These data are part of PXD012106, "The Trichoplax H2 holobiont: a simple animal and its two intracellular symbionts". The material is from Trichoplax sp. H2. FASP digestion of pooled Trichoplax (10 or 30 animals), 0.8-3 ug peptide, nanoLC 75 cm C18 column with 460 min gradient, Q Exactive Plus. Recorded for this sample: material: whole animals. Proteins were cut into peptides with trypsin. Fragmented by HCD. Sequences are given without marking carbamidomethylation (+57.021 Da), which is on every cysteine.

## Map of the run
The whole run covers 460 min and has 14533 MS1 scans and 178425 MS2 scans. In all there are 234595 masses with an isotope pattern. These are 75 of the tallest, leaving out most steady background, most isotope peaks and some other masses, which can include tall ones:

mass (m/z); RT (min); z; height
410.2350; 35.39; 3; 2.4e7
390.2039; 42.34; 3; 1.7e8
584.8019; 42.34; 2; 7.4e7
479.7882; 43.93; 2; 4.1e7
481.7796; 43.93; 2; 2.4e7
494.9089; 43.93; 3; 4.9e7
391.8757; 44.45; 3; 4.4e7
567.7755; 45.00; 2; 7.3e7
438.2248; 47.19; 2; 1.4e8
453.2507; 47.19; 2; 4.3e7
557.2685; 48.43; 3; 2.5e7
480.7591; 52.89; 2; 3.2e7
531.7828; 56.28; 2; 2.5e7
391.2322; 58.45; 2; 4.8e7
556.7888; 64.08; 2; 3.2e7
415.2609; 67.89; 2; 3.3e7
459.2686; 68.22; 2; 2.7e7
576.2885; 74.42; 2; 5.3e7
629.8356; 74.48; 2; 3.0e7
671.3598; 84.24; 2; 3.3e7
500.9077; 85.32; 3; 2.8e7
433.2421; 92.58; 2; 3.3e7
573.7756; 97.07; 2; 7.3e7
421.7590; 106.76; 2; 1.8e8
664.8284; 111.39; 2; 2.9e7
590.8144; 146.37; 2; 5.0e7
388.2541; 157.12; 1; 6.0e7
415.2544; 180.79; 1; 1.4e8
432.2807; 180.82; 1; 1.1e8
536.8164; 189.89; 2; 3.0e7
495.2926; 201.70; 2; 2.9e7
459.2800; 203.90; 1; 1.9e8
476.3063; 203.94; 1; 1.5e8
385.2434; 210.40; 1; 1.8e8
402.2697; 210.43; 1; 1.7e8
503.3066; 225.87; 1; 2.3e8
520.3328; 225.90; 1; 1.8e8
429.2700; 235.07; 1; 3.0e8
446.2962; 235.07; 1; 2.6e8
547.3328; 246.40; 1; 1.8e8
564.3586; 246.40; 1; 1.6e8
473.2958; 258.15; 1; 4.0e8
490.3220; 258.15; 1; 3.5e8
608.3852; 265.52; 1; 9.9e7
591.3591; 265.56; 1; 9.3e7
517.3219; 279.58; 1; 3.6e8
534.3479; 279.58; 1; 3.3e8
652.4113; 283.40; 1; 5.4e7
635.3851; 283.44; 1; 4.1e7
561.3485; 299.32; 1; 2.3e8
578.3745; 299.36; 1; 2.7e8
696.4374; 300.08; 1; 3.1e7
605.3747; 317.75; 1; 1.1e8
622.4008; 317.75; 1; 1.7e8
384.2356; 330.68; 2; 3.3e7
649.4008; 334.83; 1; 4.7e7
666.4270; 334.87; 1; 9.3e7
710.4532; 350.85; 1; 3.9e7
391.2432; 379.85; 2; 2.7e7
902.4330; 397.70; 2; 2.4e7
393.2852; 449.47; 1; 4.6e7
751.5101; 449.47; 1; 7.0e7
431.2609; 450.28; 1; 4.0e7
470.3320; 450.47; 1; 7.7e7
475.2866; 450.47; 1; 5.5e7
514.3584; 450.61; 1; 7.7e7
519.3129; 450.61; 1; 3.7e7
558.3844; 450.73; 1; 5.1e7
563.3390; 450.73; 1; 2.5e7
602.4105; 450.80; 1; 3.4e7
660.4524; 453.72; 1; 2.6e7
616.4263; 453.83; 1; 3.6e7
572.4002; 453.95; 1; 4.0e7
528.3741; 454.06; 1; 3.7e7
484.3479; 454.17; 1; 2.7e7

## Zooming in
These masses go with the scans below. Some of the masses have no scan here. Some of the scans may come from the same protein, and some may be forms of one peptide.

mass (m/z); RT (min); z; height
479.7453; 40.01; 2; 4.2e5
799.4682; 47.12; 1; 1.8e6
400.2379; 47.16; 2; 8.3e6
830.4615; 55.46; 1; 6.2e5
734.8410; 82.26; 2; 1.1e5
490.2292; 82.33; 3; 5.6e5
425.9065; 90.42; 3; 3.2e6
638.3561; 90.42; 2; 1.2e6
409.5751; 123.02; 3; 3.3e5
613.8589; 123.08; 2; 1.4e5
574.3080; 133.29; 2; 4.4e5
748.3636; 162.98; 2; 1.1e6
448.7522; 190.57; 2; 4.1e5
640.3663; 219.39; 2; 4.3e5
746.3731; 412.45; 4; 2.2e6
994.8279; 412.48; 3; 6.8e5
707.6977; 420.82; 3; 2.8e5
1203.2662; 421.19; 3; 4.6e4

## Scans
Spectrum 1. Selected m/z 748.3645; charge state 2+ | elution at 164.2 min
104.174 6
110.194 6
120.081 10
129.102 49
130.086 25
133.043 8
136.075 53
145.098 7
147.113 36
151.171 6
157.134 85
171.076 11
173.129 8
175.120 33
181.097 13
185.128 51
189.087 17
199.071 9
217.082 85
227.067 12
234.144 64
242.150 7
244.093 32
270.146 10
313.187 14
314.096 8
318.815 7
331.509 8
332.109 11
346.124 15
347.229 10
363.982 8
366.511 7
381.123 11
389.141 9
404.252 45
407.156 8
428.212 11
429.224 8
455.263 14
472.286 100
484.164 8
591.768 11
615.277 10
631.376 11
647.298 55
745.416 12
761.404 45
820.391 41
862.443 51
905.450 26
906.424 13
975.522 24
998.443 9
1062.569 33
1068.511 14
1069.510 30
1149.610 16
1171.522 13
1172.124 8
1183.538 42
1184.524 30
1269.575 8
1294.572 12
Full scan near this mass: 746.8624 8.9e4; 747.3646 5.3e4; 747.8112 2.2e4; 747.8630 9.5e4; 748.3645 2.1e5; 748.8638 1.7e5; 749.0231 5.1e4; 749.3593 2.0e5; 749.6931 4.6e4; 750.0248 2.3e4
ID: ALQDYCNNLGLSK 99%
Peak identities:
129.10 → y1-H2O
130.09 → y1-NH3
133.04 → immonium C(cam)
136.08 → immonium Y
147.11 → y1
157.13 → a2
185.13 → b2
234.14 → y2
313.19 → b3
347.23 → y3
404.25 → y4
407.16 → int(QDY)
428.21 → b4
631.38 → y6
647.30 → y11-H2O^2+
745.42 → y7
905.45 → y8
1068.51 → y9
1183.54 → y10
1294.57 → y11-NH3

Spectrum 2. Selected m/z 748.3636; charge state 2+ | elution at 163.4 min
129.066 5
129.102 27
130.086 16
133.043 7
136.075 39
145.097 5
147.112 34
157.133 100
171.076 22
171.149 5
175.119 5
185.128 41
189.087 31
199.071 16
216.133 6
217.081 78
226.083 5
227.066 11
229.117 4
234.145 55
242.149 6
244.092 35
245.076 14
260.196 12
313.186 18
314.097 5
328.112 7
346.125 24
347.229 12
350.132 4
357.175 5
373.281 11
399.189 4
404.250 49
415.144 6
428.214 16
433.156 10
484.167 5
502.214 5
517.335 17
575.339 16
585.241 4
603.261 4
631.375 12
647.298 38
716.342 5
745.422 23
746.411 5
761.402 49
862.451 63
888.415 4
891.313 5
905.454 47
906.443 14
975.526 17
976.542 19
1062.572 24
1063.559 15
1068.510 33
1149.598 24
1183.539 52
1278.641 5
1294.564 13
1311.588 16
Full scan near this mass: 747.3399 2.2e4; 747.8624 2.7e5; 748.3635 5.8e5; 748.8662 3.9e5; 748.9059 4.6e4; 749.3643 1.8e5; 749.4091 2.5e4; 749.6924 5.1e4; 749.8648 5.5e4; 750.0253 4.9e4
The same precursor as scan 1. Recurring here: scan 1's y2, y3, y4, y6, y7, y8, y9 and y10.
ID: ALQDYCNNLGLSK 99%
Peak identities:
129.10 → y1-H2O
130.09 → y1-NH3
133.04 → immonium C(cam)
136.08 → immonium Y
147.11 → y1
157.13 → a2
185.13 → b2
216.13 → y2-H2O
234.15 → y2
242.15 → int(LQ)
244.09 → int(QD)
313.19 → b3
347.23 → y3
357.18 → int(LQD)
404.25 → y4
428.21 → b4
517.34 → y5
631.38 → y6
647.30 → y11-H2O^2+
745.42 → y7
888.42 → y8-NH3
905.45 → y8
1068.51 → y9
1183.54 → y10
1294.56 → y11-NH3
1311.59 → y11

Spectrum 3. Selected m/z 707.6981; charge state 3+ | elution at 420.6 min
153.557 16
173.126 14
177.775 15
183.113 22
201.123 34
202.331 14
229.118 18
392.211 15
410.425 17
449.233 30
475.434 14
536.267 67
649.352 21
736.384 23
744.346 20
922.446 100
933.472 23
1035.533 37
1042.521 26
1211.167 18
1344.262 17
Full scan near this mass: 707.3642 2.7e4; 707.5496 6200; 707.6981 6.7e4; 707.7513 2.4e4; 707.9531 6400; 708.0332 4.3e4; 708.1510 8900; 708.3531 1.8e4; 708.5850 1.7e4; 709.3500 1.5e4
ID: EVLDWIETVIGESLSGSSAK via the M+1 peak 90%
Peak identities:
201.12 → a2
229.12 → b2
392.21 → y4
449.23 → y5
536.27 → y6
649.35 → y7
736.38 → y8
922.45 → y10
1035.53 → y11

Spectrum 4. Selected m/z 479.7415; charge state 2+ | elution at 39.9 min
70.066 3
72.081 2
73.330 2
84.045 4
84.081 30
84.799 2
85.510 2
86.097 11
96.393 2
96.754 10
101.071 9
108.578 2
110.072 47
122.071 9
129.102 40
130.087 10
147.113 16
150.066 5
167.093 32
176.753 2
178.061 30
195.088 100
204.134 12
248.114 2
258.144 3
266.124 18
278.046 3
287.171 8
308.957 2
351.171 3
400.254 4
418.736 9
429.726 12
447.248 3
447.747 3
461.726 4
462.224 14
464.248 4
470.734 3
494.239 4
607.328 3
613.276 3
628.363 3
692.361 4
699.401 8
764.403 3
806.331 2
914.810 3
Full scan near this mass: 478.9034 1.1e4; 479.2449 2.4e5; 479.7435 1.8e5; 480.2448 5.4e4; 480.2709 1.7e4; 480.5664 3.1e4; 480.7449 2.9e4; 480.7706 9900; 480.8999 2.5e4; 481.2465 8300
ID: HGFAAEAQK 85%
Peak identities:
84.05 → immonium E-H2O
84.08 → immonium K-NH3
101.07 → immonium Q
110.07 → immonium H
129.10 → y1-H2O
130.09 → y1-NH3
147.11 → y1
167.09 → a2
195.09 → b2
258.14 → y2-NH3
470.73 → parent-H2O^2+
613.28 → b6
764.40 → y7

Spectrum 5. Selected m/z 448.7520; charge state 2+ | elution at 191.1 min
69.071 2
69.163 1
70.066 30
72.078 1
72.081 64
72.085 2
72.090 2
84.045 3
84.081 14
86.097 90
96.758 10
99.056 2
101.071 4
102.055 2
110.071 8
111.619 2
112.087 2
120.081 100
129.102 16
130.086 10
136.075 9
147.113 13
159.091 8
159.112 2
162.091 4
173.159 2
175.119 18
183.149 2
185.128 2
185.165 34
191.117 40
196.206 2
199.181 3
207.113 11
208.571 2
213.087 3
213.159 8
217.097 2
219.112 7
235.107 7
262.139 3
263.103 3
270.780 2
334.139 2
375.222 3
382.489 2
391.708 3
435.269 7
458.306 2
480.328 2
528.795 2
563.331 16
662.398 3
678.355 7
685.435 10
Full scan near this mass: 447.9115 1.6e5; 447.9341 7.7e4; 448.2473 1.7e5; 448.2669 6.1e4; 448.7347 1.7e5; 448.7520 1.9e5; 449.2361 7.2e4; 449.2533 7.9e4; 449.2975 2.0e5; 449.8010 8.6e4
ID: FSVQFIR 95%
Peak identities:
72.08 → immonium V
84.05 → immonium Q-NH3
86.10 → immonium L/I
101.07 → immonium Q
112.09 → immonium R-NH3
120.08 → immonium F
175.12 → y1
207.11 → a2
217.10 → b2-H2O
235.11 → b2
375.22 → y6^2+
435.27 → y3
563.33 → y4
662.40 → y5

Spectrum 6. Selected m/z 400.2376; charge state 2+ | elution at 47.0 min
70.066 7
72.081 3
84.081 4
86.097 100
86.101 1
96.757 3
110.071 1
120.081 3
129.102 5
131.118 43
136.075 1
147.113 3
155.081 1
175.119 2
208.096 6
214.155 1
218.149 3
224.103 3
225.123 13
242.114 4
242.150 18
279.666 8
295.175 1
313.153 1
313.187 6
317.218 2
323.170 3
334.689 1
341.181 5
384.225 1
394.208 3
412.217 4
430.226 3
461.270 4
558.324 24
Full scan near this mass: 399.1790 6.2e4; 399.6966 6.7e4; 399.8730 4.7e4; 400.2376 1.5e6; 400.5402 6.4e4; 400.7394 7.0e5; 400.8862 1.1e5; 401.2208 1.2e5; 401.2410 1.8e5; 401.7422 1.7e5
ID: LQPGSVAK 98%
Peak identities:
70.07 → immonium P
72.08 → immonium V
84.08 → immonium K-NH3
86.10 → immonium L/I
129.10 → y1-H2O
147.11 → y1
155.08 → int(PG)
214.16 → a2
218.15 → y2
224.10 → int(PGS-H2O)
225.12 → b2-NH3
242.11 → int(PGS)
242.15 → b2
279.67 → y6^2+
317.22 → y3
334.69 → y7-H2O^2+
341.18 → int(PGSV)
412.22 → int(PGSVA)
461.27 → y5
558.32 → y6

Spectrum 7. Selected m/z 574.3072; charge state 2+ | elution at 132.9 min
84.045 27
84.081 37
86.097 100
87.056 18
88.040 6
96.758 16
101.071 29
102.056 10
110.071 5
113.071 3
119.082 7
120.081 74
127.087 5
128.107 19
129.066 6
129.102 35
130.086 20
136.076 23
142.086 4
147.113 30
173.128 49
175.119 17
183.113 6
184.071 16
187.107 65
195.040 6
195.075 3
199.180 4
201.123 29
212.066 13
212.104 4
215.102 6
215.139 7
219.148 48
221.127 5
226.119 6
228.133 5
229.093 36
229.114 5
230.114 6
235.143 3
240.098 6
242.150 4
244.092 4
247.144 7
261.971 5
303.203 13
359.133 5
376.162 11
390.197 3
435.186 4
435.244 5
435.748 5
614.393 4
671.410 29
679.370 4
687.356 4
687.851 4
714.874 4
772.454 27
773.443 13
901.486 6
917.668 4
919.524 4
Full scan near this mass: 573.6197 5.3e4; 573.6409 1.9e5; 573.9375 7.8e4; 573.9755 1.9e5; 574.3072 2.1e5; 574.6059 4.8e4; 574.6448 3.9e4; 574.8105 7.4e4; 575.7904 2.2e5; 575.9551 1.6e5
ID: NNFTGPTIGVK 99%
Peak identities:
84.08 → immonium K-NH3
86.10 → immonium L/I
87.06 → a1
120.08 → immonium F
129.10 → y1-H2O
130.09 → y1-NH3
147.11 → y1
212.07 → b2-NH3
229.09 → b2
303.20 → y3
359.13 → b3-NH3
376.16 → b3
614.39 → y6
671.41 → y7
772.45 → y8
919.52 → y9

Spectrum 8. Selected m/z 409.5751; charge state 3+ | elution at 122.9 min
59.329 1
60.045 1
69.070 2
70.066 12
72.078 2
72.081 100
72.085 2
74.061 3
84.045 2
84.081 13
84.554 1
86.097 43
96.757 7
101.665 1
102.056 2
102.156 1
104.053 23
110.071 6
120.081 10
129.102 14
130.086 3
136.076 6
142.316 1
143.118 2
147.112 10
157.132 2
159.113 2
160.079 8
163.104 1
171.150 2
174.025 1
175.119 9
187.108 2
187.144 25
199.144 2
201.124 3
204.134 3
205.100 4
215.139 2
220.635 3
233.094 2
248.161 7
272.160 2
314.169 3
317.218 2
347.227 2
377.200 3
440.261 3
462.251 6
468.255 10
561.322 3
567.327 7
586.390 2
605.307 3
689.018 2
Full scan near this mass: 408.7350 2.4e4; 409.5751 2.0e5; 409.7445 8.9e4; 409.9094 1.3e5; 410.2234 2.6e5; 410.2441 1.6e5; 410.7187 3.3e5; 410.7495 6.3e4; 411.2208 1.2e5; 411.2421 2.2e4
ID: DRPVVVVDVTK 99%
Peak identities:
70.07 → immonium P
72.08 → immonium V
74.06 → y1^2+
84.08 → immonium K-NH3
129.10 → y1-H2O
130.09 → y1-NH3
147.11 → y1
171.15 → int(VV-CO)
199.14 → int(VV)
201.12 → int(VT)
248.16 → y2
272.16 → y5-H2O^2+
314.17 → int(VVD)
347.23 → y3
440.26 → a4
462.25 → y4
468.26 → b4
561.32 → y5
567.33 → b5

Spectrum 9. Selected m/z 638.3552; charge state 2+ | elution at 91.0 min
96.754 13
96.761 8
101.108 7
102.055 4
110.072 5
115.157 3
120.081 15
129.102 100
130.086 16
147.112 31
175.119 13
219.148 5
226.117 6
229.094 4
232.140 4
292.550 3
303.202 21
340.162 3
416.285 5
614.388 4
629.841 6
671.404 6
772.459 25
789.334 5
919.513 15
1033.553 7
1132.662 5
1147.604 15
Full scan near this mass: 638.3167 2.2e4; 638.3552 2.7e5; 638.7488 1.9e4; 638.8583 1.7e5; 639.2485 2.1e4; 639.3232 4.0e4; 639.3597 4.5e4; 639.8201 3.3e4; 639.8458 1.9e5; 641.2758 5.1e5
Against scan 7, the neutral mass is about 128.10 Da heavier. Shared peaks include that scan's y1, y3, y6, y7, y8 and y9.
ID: KNNFTGPTIGVK 99%
Peak identities:
101.11 → a1
120.08 → immonium F
129.10 → y1-H2O
130.09 → y1-NH3
147.11 → y1
226.12 → b2-NH3
229.09 → int(NN)
303.20 → y3
340.16 → b3-NH3
416.29 → y4
614.39 → y6
629.84 → parent-NH3^2+
671.40 → y7
772.46 → y8
919.51 → y9
1033.55 → y10
1147.60 → y11

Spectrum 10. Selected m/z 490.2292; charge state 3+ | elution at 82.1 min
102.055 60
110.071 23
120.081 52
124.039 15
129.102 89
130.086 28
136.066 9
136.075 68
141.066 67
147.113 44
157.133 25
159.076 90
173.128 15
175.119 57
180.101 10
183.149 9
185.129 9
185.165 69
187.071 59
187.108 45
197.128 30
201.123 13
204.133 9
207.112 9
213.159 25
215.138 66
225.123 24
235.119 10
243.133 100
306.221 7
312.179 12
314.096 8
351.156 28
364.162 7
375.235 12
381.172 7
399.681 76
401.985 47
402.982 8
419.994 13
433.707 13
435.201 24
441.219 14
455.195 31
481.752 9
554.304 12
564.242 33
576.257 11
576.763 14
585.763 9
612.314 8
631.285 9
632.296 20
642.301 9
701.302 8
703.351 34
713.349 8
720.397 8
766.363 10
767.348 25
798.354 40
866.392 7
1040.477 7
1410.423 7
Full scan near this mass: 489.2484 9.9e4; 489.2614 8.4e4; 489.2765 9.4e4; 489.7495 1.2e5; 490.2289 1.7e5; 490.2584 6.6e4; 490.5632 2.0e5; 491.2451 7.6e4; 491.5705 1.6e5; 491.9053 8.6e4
ID: GEIELEPHEACGK 99%
Peak identities:
102.06 → immonium E
110.07 → immonium H
129.10 → y1-H2O
130.09 → y1-NH3
147.11 → y1
159.08 → a2
187.07 → b2
187.11 → y2-NH3
204.13 → y2
351.16 → y6^2+
364.16 → y3
399.68 → y7^2+
435.20 → y4
455.20 → y8-H2O^2+
564.24 → y5
576.26 → y10-H2O^2+
576.76 → y10-H2O^2+ iso1
701.30 → y6
798.35 → y7
1040.48 → y9

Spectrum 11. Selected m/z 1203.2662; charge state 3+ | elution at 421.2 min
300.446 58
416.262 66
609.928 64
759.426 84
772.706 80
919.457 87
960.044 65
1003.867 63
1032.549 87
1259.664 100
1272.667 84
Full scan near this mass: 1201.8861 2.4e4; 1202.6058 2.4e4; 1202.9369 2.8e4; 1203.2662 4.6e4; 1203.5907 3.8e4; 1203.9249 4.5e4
ID: YGVSVTDTFQTVDLYEGQNMVQVICTIEALGR via the M+1 peak 50%
Peak identities:
416.26 → y4
759.43 → y7
919.46 → y8
1032.55 → y9
1259.66 → y11

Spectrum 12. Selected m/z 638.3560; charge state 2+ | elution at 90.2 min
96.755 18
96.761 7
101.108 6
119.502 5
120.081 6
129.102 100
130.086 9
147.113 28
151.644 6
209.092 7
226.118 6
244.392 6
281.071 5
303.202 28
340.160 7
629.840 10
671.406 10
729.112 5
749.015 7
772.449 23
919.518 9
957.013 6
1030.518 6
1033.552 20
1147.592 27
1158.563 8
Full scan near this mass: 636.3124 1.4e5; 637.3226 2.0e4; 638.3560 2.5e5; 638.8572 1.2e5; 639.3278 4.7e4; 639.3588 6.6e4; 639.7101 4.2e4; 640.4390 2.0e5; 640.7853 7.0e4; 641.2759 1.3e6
Same precursor as scan 9. Recurring here: scan 9's y1, y3, y7, y8, y9, y10 and y11.
ID: KNNFTGPTIGVK 99%
Peak identities:
101.11 → a1
120.08 → immonium F
129.10 → y1-H2O
130.09 → y1-NH3
147.11 → y1
226.12 → b2-NH3
303.20 → y3
340.16 → b3-NH3
629.84 → parent-NH3^2+
671.41 → y7
772.45 → y8
919.52 → y9
1030.52 → b10
1033.55 → y10
1147.59 → y11

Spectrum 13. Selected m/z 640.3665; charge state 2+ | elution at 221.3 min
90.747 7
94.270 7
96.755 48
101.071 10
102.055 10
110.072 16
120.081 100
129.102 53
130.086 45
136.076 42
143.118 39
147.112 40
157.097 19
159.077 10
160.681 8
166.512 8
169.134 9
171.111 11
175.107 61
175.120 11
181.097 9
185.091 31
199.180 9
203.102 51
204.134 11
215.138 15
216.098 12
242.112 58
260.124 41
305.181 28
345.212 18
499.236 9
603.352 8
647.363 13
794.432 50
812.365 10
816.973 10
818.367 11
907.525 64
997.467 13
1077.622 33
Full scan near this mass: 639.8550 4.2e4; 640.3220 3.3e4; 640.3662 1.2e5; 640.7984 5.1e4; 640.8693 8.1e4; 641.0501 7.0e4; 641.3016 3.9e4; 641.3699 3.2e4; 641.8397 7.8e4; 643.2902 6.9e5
ID: TTGILFTQITGK 99%
Peak identities:
101.07 → immonium Q
120.08 → immonium F
129.10 → y1-H2O
130.09 → y1-NH3
143.12 → int(GI-CO)
147.11 → y1
159.08 → int(TG)
171.11 → int(GI)
175.11 → a2
185.09 → b2-H2O
203.10 → b2
204.13 → y2
215.14 → int(IT)
242.11 → b3-H2O
260.12 → b3
305.18 → y3
647.36 → y6
794.43 → y7
907.53 → y8
1077.62 → y10

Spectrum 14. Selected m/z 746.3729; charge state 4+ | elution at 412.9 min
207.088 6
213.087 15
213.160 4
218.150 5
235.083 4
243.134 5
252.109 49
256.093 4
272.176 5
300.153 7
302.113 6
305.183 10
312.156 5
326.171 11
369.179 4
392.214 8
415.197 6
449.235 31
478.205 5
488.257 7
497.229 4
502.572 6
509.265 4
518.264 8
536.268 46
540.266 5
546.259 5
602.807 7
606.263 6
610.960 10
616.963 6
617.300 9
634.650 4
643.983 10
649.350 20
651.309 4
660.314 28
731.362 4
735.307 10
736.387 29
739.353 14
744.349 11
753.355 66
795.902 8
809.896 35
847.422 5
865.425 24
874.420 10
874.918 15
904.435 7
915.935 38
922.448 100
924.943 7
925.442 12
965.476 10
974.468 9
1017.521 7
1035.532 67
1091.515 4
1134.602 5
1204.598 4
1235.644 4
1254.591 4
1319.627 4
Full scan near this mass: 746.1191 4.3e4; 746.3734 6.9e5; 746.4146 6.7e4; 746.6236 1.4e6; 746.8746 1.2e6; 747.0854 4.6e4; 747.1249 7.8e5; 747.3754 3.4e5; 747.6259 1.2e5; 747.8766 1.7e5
ID: HNPEQEKEVLDWIETVIGESLSGSSAK 99%
Peak identities:
213.16 → int(VL)
218.15 → y2
235.08 → b2-NH3
243.13 → int(IE)
252.11 → b2
300.15 → int(IGE)
302.11 → int(DW)
305.18 → y3
392.21 → y4
415.20 → int(LDW)
449.24 → y5
478.21 → b4
502.57 → b12^3+
509.27 → y11-H2O^2+
518.26 → y11^2+
536.27 → y6
540.27 → b13^3+
546.26 → b9^2+
602.81 → b10^2+
606.26 → b5
616.96 → b15^3+
617.30 → b15^3+ iso1
649.35 → y7
651.31 → b11-H2O^2+
660.31 → b11^2+
735.31 → b6
736.39 → y8
744.35 → b12-H2O^2+
753.36 → b12^2+
809.90 → b13^2+
847.42 → y9-H2O
865.43 → y9
874.42 → b14^2+
874.92 → b14^2+ iso1
904.44 → y10-H2O
915.94 → b15-H2O^2+
922.45 → y10
924.94 → b15^2+
925.44 → b15^2+ iso1
965.48 → b16-H2O^2+
974.47 → b16^2+
1017.52 → y11-H2O
1035.53 → y11
1091.52 → b9
1134.60 → y12
1204.60 → b10
1235.64 → y13
1319.63 → b11

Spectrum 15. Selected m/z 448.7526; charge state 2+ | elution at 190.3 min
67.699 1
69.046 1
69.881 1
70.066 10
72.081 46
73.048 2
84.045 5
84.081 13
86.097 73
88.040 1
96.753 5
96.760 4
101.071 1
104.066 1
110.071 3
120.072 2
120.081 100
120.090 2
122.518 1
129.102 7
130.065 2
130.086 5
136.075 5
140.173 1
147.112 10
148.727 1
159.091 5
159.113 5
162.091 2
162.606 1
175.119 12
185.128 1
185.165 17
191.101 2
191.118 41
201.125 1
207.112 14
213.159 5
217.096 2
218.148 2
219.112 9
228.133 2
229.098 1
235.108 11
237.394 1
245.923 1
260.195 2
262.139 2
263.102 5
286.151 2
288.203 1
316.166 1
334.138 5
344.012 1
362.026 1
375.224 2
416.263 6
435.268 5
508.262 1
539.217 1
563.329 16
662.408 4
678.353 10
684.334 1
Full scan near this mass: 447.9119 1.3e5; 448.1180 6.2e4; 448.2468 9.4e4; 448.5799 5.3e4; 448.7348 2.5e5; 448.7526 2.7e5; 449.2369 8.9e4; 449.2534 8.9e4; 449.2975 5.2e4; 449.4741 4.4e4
The same precursor as scan 5. The peaks in common include that scan's b2, y1, y3, y4, y5 and y6^2+.
ID: FSVQFIR 99%
Peak identities:
72.08 → immonium V
84.05 → immonium Q-NH3
86.10 → immonium L/I
101.07 → immonium Q
120.08 → immonium F
175.12 → y1
207.11 → a2
217.10 → b2-H2O
228.13 → int(VQ)
235.11 → b2
288.20 → y2
316.17 → b3-H2O
375.22 → y6^2+
435.27 → y3
563.33 → y4
662.41 → y5

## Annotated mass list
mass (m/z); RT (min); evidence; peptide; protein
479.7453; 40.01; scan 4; HGFAAEAQK; Calponin-homology (CH) domain-containing protein (B3RX68)
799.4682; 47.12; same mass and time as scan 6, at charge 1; LQPGSVAK; Calponin-homology (CH) domain-containing protein (B3RX68)
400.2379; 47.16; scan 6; LQPGSVAK; Calponin-homology (CH) domain-containing protein (B3RX68)
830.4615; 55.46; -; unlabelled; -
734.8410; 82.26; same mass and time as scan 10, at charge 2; GEIELEPHEACGK; Cupin-like domain-containing protein (B3S1W2)
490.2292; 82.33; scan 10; GEIELEPHEACGK; Cupin-like domain-containing protein (B3S1W2)
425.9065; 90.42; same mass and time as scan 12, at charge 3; KNNFTGPTIGVK; Calponin-homology (CH) domain-containing protein (B3RX68)
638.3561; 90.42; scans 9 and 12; KNNFTGPTIGVK; Calponin-homology (CH) domain-containing protein (B3RX68)
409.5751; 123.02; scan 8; DRPVVVVDVTK; Cupin-like domain-containing protein (B3S1W2)
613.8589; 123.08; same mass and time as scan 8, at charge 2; DRPVVVVDVTK; Cupin-like domain-containing protein (B3S1W2)
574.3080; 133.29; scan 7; NNFTGPTIGVK; Calponin-homology (CH) domain-containing protein (B3RX68)
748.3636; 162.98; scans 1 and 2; ALQDYCNNLGLSK; Cupin-like domain-containing protein (B3S1W2)
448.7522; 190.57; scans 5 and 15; FSVQFIR; Cupin-like domain-containing protein (B3S1W2)
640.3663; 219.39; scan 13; TTGILFTQITGK; Cupin-like domain-containing protein (B3S1W2)
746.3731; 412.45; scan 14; HNPEQEKEVLDWIETVIGESLSGSSAK; Calponin-homology (CH) domain-containing protein (B3RX68)
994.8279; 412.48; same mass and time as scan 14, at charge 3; HNPEQEKEVLDWIETVIGESLSGSSAK; Calponin-homology (CH) domain-containing protein (B3RX68)
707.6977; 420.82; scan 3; EVLDWIETVIGESLSGSSAK via the M+1 peak; Calponin-homology (CH) domain-containing protein (B3RX68)
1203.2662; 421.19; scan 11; YGVSVTDTFQTVDLYEGQNMVQVICTIEALGR via the M+1 peak (uncertain); Calponin-homology (CH) domain-containing protein (B3RX68), if the peptide is right

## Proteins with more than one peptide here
- Scans 1, 2, 5, 8, 10, 13 and 15: 5 peptides of Cupin-like domain-containing protein (TRIADDRAFT_64103, B3S1W2, Trichoplax adhaerens). These scans cover residues 37-49, 169-179, 187-193 and 289-313 of its 376 residues.
- Scans 3, 4, 6, 7, 9, 12 and 14: 6 peptides of Calponin-homology (CH) domain-containing protein (TRIADDRAFT_25453, B3RX68, Trichoplax adhaerens). These scans cover residues 8-16, 22-48, 64-71 and 128-139 of its 183 residues. Scan 11 may belong here too.